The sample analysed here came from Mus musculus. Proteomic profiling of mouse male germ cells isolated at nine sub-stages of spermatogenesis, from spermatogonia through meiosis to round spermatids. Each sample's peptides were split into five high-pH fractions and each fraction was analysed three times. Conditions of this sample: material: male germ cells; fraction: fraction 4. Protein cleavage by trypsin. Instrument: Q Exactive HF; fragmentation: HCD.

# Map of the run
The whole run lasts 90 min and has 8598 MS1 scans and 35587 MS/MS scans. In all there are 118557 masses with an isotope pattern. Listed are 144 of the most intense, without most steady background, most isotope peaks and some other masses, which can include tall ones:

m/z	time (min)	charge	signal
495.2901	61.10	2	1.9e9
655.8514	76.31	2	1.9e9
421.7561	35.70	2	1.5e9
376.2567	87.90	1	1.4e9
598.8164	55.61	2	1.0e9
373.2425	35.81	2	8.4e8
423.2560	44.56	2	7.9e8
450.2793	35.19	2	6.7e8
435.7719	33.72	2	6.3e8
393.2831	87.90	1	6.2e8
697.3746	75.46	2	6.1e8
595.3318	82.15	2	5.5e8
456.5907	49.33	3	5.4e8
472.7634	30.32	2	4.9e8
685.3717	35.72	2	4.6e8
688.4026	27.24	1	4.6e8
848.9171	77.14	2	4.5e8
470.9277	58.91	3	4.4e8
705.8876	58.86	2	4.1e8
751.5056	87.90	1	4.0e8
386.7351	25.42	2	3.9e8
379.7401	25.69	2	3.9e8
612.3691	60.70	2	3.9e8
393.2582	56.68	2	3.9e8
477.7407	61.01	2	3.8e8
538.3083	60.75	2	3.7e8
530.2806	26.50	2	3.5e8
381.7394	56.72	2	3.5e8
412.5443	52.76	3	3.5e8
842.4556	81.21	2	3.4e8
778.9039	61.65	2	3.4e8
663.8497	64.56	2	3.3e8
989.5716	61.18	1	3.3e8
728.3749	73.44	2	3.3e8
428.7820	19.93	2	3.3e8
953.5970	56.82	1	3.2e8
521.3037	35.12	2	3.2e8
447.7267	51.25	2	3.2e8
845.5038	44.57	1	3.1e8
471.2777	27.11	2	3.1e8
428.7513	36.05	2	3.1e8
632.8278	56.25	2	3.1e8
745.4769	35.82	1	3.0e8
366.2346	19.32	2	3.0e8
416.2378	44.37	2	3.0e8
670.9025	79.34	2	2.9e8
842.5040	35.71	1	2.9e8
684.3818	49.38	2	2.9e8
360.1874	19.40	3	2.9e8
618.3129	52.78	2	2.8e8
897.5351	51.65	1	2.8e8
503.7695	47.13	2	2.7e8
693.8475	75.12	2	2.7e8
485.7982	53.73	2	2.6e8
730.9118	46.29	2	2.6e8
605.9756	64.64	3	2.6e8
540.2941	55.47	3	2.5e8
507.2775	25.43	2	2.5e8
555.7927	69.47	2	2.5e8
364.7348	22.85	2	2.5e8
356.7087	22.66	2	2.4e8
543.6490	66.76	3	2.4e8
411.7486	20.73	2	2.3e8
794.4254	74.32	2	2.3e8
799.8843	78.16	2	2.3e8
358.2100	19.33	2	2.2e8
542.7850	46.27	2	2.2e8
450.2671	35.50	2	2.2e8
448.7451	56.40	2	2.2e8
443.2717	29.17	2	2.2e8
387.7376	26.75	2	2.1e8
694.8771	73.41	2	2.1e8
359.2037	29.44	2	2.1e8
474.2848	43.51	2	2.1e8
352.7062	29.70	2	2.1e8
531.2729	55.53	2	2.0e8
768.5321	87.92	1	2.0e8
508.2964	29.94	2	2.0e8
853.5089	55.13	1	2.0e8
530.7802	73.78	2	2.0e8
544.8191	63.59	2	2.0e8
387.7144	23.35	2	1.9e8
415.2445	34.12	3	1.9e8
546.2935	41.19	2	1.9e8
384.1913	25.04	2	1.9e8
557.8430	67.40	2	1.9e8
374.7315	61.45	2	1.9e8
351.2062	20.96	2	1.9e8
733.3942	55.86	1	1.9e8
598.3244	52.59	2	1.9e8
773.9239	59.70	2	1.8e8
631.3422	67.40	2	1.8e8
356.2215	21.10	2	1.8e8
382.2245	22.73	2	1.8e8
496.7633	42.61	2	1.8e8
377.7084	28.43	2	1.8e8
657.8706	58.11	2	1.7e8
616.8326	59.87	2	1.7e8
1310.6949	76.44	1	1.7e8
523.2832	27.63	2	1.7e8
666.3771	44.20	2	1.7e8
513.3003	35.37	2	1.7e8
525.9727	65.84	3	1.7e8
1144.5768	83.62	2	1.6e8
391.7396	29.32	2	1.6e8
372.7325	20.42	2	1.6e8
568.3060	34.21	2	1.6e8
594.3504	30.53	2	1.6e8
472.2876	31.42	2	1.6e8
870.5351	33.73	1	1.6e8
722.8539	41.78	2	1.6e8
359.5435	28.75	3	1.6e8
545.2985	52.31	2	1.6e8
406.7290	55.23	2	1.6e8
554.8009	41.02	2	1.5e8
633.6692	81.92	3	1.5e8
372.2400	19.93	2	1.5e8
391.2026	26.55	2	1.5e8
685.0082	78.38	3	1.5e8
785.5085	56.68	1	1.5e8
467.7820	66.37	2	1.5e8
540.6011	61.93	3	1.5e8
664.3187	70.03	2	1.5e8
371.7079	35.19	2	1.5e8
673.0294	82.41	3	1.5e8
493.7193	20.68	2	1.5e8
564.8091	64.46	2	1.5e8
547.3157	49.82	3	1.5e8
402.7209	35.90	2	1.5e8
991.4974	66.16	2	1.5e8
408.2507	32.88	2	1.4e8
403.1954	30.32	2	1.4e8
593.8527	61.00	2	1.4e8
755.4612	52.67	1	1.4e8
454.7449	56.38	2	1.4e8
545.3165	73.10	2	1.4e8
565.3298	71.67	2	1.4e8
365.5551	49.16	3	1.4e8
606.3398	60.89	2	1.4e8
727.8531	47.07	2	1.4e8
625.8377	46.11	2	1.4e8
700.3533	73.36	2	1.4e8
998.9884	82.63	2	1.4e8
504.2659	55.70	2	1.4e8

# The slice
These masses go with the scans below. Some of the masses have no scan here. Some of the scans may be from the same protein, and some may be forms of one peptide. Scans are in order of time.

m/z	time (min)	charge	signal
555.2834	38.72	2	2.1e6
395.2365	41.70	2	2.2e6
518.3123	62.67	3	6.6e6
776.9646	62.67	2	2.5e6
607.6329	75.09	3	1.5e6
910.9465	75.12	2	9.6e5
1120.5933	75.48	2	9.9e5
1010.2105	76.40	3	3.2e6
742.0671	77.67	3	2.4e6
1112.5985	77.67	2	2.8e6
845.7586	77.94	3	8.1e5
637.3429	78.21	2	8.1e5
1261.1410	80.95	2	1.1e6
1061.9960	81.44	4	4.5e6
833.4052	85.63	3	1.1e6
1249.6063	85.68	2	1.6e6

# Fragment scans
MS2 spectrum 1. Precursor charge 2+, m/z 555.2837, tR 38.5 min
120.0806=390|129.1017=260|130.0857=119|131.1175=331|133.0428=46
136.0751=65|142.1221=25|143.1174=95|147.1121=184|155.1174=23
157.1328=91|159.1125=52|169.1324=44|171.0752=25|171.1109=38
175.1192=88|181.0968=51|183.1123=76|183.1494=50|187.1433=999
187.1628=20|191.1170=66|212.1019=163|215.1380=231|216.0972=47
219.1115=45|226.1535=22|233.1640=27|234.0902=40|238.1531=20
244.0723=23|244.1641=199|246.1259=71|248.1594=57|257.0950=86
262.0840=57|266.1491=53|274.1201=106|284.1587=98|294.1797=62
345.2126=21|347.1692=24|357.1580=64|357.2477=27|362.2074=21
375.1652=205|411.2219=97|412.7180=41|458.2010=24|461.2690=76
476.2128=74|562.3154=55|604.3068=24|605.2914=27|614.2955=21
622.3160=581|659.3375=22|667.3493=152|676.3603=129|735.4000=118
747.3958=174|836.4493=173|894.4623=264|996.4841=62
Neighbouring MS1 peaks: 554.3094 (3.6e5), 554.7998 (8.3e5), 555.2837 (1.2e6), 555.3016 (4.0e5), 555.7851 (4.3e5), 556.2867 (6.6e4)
Interpretation: LC[Carbamidomethyl]TLPNYTK
Estimated confidence: very strong
From: Structural maintenance of chromosomes flexible hinge domain-containing protein 1 (Smchd1, Q6P5D8)
Fragment annotation:
147.1121	y1
248.1594	y2
411.2219	y3
622.3160	y5
735.4000	y6
836.4493	y7
996.4841	y8
274.1201	b2
375.1652	b3
129.1017	y1-H2O
130.0857	y1-NH3
604.3068	y5-H2O
605.2914	y5-NH3
357.1580	b3-H2O
246.1259	a2
347.1692	a3
476.2128	int(PNYT)
133.0428	Imm-C(cam)
136.0751	Imm-Y

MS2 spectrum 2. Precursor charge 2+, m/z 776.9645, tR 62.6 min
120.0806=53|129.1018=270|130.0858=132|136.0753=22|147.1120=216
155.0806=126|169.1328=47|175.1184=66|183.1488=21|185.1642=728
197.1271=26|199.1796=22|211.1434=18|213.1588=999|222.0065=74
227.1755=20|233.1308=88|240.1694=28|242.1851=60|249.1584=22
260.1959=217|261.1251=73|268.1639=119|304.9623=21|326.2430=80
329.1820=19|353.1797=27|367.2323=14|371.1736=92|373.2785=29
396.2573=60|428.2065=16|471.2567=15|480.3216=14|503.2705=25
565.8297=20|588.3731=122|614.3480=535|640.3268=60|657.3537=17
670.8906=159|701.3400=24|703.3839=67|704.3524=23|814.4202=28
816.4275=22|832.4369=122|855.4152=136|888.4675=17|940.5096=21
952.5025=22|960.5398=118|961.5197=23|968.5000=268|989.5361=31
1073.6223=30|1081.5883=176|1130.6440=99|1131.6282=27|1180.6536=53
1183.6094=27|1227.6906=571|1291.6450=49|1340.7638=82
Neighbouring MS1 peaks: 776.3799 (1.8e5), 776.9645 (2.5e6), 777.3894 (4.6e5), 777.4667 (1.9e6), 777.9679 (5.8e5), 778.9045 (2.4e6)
Interpretation: VILPGLKEDSQILK
Estimated confidence: very strong
From: Structural maintenance of chromosomes flexible hinge domain-containing protein 1 (Smchd1, Q6P5D8)
Fragment annotation:
147.1120	y1
260.1959	y2
373.2785	y3
588.3731	y5
832.4369	y7
960.5398	y8
1073.6223	y9
1130.6440	y10
565.8297	y10 2+
1227.6906	y11
614.3480	y11 2+
1340.7638	y12
670.8906	y12 2+
213.1588	b2
326.2430	b3
480.3216	b5
1180.6536	b11
129.1018	y1-H2O
130.0858	y1-NH3
242.1851	y2-H2O
814.4202	y7-H2O
185.1642	a2
155.0806	int(PG)
183.1488	int(LP-CO)
199.1796	int(IL-CO)
211.1434	int(LP)
227.1755	int(IL)
268.1639	int(LPG)
329.1820	int(SQI)
396.2573	int(PGLK)
640.3268	int(PGLKED)

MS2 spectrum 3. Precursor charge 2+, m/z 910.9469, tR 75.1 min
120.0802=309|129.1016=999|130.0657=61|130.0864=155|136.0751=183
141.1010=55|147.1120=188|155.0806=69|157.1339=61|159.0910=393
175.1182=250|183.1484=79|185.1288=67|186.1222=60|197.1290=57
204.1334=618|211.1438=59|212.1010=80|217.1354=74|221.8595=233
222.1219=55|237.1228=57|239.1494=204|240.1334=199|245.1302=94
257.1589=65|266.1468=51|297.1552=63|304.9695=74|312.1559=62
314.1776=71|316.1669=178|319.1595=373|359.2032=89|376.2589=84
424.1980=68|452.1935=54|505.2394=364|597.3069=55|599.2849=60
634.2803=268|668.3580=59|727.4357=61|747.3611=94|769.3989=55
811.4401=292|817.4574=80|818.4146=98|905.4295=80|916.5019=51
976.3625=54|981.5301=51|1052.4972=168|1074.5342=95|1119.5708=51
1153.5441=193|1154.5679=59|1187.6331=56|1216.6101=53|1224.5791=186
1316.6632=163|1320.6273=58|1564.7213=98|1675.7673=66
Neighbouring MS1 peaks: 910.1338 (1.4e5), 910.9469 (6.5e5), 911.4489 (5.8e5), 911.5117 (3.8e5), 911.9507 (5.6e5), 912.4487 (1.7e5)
Interpretation: KQGPWATFSAIEWDGK
Estimated confidence: very strong
From: Structural maintenance of chromosomes flexible hinge domain-containing protein 1 (Smchd1, Q6P5D8)
Fragment annotation:
147.1120	y1
204.1334	y2
319.1595	y3
505.2394	y4
634.2803	y5
747.3611	y6
818.4146	y7
905.4295	y8
1052.4972	y9
1153.5441	y10
1224.5791	y11
1564.7213	y14
257.1589	b2
314.1776	b3
597.3069	b5
668.3580	b6
769.3989	b7
1074.5342	b10
1187.6331	b11
1316.6632	b12
129.1016	y1-H2O
130.0864	y1-NH3
186.1222	y2-H2O
1675.7673	y15-NH3
239.1494	b2-H2O
240.1334	b2-NH3
297.1552	b3-NH3
155.0806	int(GP)
157.1339	int(AI-CO)
185.1288	int(AI)
120.0802	Imm-F
159.0910	Imm-W

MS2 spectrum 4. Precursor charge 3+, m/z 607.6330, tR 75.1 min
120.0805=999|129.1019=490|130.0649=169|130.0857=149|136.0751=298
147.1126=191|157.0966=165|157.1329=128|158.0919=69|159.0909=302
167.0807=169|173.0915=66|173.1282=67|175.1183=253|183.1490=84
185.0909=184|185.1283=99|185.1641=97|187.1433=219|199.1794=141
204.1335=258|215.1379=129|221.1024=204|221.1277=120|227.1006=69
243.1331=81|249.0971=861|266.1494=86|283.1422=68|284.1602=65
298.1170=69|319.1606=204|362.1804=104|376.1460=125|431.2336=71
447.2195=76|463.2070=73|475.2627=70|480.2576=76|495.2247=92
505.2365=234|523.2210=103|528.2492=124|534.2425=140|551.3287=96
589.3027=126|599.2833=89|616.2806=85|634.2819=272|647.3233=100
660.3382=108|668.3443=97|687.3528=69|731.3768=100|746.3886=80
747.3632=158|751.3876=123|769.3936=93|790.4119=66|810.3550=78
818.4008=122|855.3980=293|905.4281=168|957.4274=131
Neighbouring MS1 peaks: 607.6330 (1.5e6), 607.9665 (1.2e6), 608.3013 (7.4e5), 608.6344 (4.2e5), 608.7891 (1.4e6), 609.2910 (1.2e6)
Same neutral mass as scan 3, in a different charge state and at about the same time. Recurring here: scan 3's y1, y2, y3, y4, y5, y6, y7 and y8.
Interpretation: KQGPWATFSAIEWDGK
Estimated confidence: very strong
From: Structural maintenance of chromosomes flexible hinge domain-containing protein 1 (Smchd1, Q6P5D8)
Fragment annotation:
147.1126	y1
204.1335	y2
319.1606	y3
505.2365	y4
634.2819	y5
747.3632	y6
818.4008	y7
905.4281	y8
668.3443	b6
769.3936	b7
129.1019	y1-H2O
130.0857	y1-NH3
616.2806	y5-H2O
120.0805	b2-H2O 2+
751.3876	b7-H2O
159.0909	Imm-W

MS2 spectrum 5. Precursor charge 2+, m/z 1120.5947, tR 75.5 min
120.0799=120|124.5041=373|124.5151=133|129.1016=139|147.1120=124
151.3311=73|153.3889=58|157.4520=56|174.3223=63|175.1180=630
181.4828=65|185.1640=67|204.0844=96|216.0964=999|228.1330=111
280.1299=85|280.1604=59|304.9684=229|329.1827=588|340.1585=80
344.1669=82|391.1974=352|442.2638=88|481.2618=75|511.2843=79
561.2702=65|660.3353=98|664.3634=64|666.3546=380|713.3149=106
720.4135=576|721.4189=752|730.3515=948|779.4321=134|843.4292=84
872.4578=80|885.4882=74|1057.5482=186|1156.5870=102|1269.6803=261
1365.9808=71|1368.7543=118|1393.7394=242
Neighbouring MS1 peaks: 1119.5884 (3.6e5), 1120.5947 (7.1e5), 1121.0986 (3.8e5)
Interpretation: TNILSSQQVIVDVLPNQPM[Oxidation]K
Estimated confidence: very strong
From: Structural maintenance of chromosomes flexible hinge domain-containing protein 1 (Smchd1, Q6P5D8)
Fragment annotation:
147.1120	y1
391.1974	y3
730.3515	y6
843.4292	y7
1057.5482	y9
1156.5870	y10
1269.6803	y11
1368.7543	y12
216.0964	b2
329.1827	b3
442.2638	b4
872.4578	b8
129.1016	y1-H2O
666.3546	y6-CH4SO
713.3149	y6-NH3
779.4321	y7-CH4SO
511.2843	b5-H2O
228.1330	int(NI)
340.1585	int(PNQ)

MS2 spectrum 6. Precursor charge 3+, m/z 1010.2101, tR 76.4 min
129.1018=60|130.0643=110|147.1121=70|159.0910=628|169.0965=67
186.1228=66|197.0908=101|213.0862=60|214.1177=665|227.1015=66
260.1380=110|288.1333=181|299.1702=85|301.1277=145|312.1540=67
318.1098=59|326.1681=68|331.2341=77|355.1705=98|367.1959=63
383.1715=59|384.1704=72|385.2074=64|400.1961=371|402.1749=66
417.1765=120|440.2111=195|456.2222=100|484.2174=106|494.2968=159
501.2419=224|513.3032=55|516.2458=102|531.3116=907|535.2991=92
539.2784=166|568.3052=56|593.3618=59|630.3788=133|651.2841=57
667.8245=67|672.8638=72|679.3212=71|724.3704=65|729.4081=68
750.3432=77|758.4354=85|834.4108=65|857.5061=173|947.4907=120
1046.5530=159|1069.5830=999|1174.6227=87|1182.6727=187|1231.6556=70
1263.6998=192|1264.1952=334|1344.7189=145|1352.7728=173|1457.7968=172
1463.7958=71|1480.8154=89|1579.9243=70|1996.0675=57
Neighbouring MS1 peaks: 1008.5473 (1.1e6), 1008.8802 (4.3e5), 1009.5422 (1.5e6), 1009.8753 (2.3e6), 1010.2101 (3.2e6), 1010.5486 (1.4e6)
Interpretation: VNWTPEVNKEHLVQGLLPDVQVPTSVK at M+2
Estimated confidence: very strong
From: Structural maintenance of chromosomes flexible hinge domain-containing protein 1 (Smchd1, Q6P5D8)
Fragment annotation:
147.1121	y1
531.3116	y5
630.3788	y6
758.4354	y7
857.5061	y8
1069.5830	y10
535.2991	y10 2+
1182.6727	y11
1352.7728	y13
1263.6998	y23 2+
214.1177	b2
400.1961	b3
501.2419	b4
667.8245	b11 2+
724.3704	b12 2+
129.1018	y1-H2O
513.3032	y5-H2O
1463.7958	y14-NH3
197.0908	b2-NH3
383.1715	b3-NH3
484.2174	b4-NH3
186.1228	a2
213.0862	int(PD)
227.1015	int(PE)
260.1380	int(WT-CO)
288.1333	int(WT)
299.1702	int(QGL)
301.1277	int(NW)
312.1540	int(PDV)
326.1681	int(PEV)
385.2074	int(VPTS)
402.1749	int(NWT)
440.2111	int(PEVN)
539.2784	int(PDVQV)
568.3052	int(PEVNK)
159.0910	Imm-W
1264.1952	y23 2+ M+1

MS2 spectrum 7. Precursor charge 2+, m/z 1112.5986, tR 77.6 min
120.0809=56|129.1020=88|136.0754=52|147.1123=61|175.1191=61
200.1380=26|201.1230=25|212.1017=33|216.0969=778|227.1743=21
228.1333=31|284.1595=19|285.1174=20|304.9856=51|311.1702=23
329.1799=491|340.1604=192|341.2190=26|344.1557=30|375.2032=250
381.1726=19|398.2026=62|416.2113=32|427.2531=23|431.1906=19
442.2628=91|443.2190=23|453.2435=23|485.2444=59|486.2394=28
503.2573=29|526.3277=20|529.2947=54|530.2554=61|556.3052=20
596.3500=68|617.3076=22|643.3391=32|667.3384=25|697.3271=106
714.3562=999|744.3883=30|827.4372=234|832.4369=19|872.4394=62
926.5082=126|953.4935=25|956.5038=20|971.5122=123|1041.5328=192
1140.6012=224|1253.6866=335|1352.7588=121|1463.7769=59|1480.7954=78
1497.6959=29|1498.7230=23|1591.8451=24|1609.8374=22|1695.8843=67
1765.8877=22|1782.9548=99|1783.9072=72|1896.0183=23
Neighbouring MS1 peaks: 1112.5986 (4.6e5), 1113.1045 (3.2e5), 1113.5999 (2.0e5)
Compared with scan 5, the neutral mass is about 15.99 Da lighter. Shared peaks include that scan's b2, b3, b4, b8 and y1. Moved by the same mass: that scan's y3 to 375.2032, y6 to 714.3562, y7 to 827.4372, y9 to 1041.5328, y10 to 1140.6012.
Interpretation: TNILSSQQVIVDVLPNQPMK
Estimated confidence: very strong
From: Structural maintenance of chromosomes flexible hinge domain-containing protein 1 (Smchd1, Q6P5D8)
Fragment annotation:
147.1123	y1
375.2032	y3
503.2573	y4
617.3076	y5
714.3562	y6
827.4372	y7
926.5082	y8
1041.5328	y9
1140.6012	y10
1253.6866	y11
1352.7588	y12
1480.7954	y13
1695.8843	y15
1782.9548	y16
1896.0183	y17
216.0969	b2
329.1799	b3
442.2628	b4
529.2947	b5
744.3883	b7
872.4394	b8
971.5122	b9
129.1020	y1-H2O
486.2394	y4-NH3
697.3271	y6-NH3
1463.7769	y13-NH3
1591.8451	y14-NH3
1765.8877	y16-NH3
311.1702	b3-H2O
953.4935	b9-H2O
200.1380	int(NI-CO)
201.1230	int(LS)
212.1017	int(PN)
227.1743	int(IL)
228.1333	int(NI)
340.1604	int(PNQ)
341.2190	int(NIL)
344.1557	int(SQQ)
416.2113	int(LSSQ)
427.2531	int(VIVD)
443.2190	int(SQQV)
453.2435	int(LPNQ)

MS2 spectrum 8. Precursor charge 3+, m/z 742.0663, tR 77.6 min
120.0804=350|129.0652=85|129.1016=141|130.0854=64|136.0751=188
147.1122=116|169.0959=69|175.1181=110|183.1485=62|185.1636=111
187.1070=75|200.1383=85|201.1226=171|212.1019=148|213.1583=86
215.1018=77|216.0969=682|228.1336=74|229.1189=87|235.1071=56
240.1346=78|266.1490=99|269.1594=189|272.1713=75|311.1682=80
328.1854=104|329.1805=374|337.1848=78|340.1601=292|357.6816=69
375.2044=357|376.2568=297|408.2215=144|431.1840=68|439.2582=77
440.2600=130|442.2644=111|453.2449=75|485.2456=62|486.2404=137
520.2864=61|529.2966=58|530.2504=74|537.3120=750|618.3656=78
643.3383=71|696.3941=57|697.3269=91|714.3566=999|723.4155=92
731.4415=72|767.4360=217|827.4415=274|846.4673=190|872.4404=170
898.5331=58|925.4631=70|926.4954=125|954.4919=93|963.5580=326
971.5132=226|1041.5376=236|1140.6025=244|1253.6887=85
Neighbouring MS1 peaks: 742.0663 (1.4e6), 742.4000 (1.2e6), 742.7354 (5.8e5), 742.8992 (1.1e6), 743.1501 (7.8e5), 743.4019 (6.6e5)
The same neutral mass as scan 7, in a different charge state and at about the same time. Recurring here: scan 7's b9, y1, y3, y6, y7, y9, y10 and y11.
Interpretation: TNILSSQQVIVDVLPNQPMK
Estimated confidence: very strong
From: Structural maintenance of chromosomes flexible hinge domain-containing protein 1 (Smchd1, Q6P5D8)
Fragment annotation:
147.1122	y1
375.2044	y3
714.3566	y6
357.6816	y6 2+
827.4415	y7
1041.5376	y9
1140.6025	y10
1253.6887	y11
216.0969	b2
329.1805	b3
442.2644	b4
529.2966	b5
872.4404	b8
971.5132	b9
129.1016	y1-H2O
130.0854	y1-NH3
486.2404	y4-NH3
697.3269	y6-NH3
311.1682	b3-H2O
954.4919	b9-NH3
185.1636	int(VI-CO)
187.1070	int(VD-CO)
200.1383	int(NI-CO)
201.1226	int(LS)
212.1019	int(PN)
213.1583	int(VI)
215.1018	int(VD)
228.1336	int(NI)
328.1854	int(IVD)
340.1601	int(PNQ)
431.1840	int(SSQQ)
453.2449	int(LPNQ)

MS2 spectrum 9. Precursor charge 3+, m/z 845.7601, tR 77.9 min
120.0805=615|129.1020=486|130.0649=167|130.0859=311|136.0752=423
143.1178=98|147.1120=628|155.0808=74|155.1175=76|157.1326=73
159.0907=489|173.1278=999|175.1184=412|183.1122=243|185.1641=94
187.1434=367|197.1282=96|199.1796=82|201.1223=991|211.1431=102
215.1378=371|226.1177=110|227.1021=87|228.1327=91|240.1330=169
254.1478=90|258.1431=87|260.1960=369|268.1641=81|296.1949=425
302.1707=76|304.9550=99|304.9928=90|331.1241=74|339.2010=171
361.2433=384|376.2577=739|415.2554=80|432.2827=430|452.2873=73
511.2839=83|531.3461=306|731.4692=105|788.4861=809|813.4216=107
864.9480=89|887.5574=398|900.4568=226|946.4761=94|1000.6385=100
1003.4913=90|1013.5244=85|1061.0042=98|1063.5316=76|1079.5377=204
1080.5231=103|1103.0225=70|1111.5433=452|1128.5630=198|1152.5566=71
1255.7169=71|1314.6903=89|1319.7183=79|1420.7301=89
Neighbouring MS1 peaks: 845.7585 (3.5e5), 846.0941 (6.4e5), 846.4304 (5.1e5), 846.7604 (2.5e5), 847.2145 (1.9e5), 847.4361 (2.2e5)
Interpretation: LSITDNYGNHTGM[Oxidation]DLVGTVVATIK
Estimated confidence: very strong
From: Structural maintenance of chromosomes flexible hinge domain-containing protein 1 (Smchd1, Q6P5D8)
Fragment annotation:
147.1120	y1
260.1960	y2
361.2433	y3
432.2827	y4
531.3461	y5
731.4692	y7
788.4861	y8
887.5574	y9
1000.6385	y10
1319.7183	y13
864.9480	y17 2+
946.4761	y18 2+
1003.4913	y19 2+
1061.0042	y20 2+
1111.5433	y21 2+
201.1223	b2
415.2554	b4
129.1020	y1-H2O
130.0859	y1-NH3
1255.7169	y13-CH4SO
1079.5377	y21-CH4SO 2+
1103.0225	y21-NH3 2+
183.1122	b2-H2O
296.1949	b3-H2O
173.1278	a2
187.1434	int(IT-CO)
197.1282	int(IT-H2O)
215.1378	int(IT)
240.1330	int(VGT-H2O)
258.1431	int(VGT)
302.1707	int(SIT)
331.1241	int(TDN)
136.0752	Imm-Y

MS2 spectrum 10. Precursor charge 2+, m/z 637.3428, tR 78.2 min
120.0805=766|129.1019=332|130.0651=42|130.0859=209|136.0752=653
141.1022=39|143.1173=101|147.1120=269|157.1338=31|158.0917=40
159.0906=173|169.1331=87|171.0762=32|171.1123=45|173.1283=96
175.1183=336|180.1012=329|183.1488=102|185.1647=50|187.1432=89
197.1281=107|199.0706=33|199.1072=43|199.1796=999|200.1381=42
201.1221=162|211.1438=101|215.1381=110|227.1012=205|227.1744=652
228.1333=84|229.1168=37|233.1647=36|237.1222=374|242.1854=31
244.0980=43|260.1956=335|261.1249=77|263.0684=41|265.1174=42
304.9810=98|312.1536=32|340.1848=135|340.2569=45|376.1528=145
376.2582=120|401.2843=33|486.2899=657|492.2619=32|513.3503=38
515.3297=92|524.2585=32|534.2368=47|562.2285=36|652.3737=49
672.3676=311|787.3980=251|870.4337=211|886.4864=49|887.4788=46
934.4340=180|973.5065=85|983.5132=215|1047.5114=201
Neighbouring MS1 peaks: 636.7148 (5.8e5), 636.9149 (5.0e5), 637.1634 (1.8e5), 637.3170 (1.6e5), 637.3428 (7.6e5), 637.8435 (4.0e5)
Interpretation: LLLM[Oxidation]DWPELK
Estimated confidence: very strong
From: Structural maintenance of chromosomes flexible hinge domain-containing protein 1 (Smchd1, Q6P5D8)
Fragment annotation:
147.1120	y1
260.1956	y2
486.2899	y4
672.3676	y5
787.3980	y6
934.4340	y7
1047.5114	y8
524.2585	y8 2+
227.1744	b2
340.2569	b3
129.1019	y1-H2O
130.0859	y1-NH3
242.1854	y2-H2O
870.4337	y7-CH4SO
983.5132	y8-CH4SO
492.2619	y8-CH4SO 2+
199.1796	a2
199.1072	int(PE-CO)
227.1012	int(PE)
261.1249	int(LM[Oxidation])
263.0684	int(M[Oxidation]D)
340.1848	int(PEL)
376.1528	int(LM[Oxidation]D)
562.2285	int(LM[Oxidation]DW)
159.0906	Imm-W

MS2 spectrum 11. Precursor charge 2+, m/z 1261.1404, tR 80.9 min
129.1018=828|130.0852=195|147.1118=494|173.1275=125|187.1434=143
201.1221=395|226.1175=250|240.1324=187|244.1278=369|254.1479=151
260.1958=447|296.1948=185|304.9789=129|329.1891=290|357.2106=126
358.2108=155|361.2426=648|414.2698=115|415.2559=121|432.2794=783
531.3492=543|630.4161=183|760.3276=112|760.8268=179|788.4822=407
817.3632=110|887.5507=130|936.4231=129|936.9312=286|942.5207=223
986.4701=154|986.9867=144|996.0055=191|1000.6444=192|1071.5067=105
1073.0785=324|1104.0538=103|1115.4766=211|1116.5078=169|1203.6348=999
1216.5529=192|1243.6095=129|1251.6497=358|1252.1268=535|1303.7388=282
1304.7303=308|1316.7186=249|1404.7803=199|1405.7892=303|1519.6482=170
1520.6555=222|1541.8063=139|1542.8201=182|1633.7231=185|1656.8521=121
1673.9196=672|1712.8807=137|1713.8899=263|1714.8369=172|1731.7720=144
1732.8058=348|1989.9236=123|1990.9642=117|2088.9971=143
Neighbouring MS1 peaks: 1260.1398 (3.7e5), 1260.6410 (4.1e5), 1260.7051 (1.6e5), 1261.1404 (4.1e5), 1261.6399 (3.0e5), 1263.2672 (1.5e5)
Interpretation: LSITDNYGNHTGMDLVGTVVATIK at M+2
Estimated confidence: very strong
From: Structural maintenance of chromosomes flexible hinge domain-containing protein 1 (Smchd1, Q6P5D8)
Fragment annotation:
147.1118	y1
260.1958	y2
361.2426	y3
432.2794	y4
531.3492	y5
630.4161	y6
788.4822	y8
887.5507	y9
1000.6444	y10
1303.7388	y13
1404.7803	y14
1541.8063	y15
1712.8807	y17
201.1221	b2
415.2559	b4
1216.5529	b11
1519.6482	b14
760.3276	b14 2+
1731.7720	b16
129.1018	y1-H2O
130.0852	y1-NH3
414.2698	y4-H2O
986.9867	y19-NH3 2+
296.1948	b3-H2O
936.4231	b18-H2O 2+
936.9312	b18-NH3 2+
986.4701	b19-NH3 2+
1071.5067	b21-NH3 2+
173.1275	a2
1251.6497	p-NH3 2+
357.2106	int(VGTV)
760.8268	b14 2+ M+1
1405.7892	y14 M+1
1520.6555	b14 M+1
1542.8201	y15 M+1
1713.8899	y17 M+1

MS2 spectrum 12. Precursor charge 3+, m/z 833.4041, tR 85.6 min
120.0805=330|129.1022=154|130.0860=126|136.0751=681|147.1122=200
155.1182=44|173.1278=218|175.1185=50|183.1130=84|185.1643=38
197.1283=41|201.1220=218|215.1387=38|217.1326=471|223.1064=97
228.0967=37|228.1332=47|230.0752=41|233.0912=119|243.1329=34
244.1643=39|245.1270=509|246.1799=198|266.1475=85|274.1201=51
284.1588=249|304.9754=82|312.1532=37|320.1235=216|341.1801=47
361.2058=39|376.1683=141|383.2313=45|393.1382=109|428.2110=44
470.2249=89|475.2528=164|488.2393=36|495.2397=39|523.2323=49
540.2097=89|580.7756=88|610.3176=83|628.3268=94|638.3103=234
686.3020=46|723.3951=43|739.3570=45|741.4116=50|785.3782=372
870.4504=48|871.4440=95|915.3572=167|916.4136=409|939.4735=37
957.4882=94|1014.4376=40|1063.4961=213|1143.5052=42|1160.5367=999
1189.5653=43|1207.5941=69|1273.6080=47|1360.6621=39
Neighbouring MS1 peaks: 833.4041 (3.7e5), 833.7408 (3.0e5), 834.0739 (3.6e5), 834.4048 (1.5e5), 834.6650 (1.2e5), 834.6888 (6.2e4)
Interpretation: LSTVSGTLESYSLPFMFYNDVK
Estimated confidence: very strong
From: Structural maintenance of chromosomes flexible hinge domain-containing protein 1 (Smchd1, Q6P5D8)
Fragment annotation:
147.1122	y1
246.1799	y2
361.2058	y3
475.2528	y4
638.3103	y5
785.3782	y6
916.4136	y7
1063.4961	y8
1160.5367	y9
580.7756	y9 2+
1273.6080	y10
1360.6621	y11
201.1220	b2
129.1022	y1-H2O
130.0860	y1-NH3
1143.5052	y9-NH3
183.1130	b2-H2O
284.1588	b3-H2O
383.2313	b4-H2O
628.3268	b7-H2O
741.4116	b8-H2O
870.4504	b9-H2O
957.4882	b10-H2O
173.1278	a2
197.1283	int(TL-H2O)
215.1387	int(TL)
217.1326	int(PF-CO)
230.0752	int(ND)
243.1329	int(LE)
245.1270	int(PF)
376.1683	int(PFM)
393.1382	int(YND)
523.2323	int(PFMF)
540.2097	int(FYND)
120.0805	Imm-F
136.0751	Imm-Y

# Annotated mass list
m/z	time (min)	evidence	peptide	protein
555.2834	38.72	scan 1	LC[Carbamidomethyl]TLPNYTK	Smchd1
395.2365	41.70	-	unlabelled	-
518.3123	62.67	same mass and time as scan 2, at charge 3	VILPGLKEDSQILK	Smchd1
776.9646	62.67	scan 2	VILPGLKEDSQILK	Smchd1
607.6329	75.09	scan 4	KQGPWATFSAIEWDGK	Smchd1
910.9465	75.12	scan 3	KQGPWATFSAIEWDGK	Smchd1
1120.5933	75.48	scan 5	TNILSSQQVIVDVLPNQPM[Oxidation]K	Smchd1
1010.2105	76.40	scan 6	VNWTPEVNKEHLVQGLLPDVQVPTSVK at M+2	Smchd1
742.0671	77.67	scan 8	TNILSSQQVIVDVLPNQPMK	Smchd1
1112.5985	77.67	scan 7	TNILSSQQVIVDVLPNQPMK	Smchd1
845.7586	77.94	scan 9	LSITDNYGNHTGM[Oxidation]DLVGTVVATIK	Smchd1
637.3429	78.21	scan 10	LLLM[Oxidation]DWPELK	Smchd1
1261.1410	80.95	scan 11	LSITDNYGNHTGMDLVGTVVATIK at M+2	Smchd1
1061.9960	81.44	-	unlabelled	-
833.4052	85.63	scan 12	LSTVSGTLESYSLPFMFYNDVK	Smchd1
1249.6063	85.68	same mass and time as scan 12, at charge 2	LSTVSGTLESYSLPFMFYNDVK	Smchd1

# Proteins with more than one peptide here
- Scans 1, 2, 3, 4, 5, 6, 7, 8, 9, 10, 11 and 12: 8 peptides of Structural maintenance of chromosomes flexible hinge domain-containing protein 1 (Smchd1, Q6P5D8). These scans cover residues 592-607, 906-919, 1094-1120, 1258-1267, 1472-1491, 1520-1543, 1598-1619 and 1710-1718 of its 2007 residues.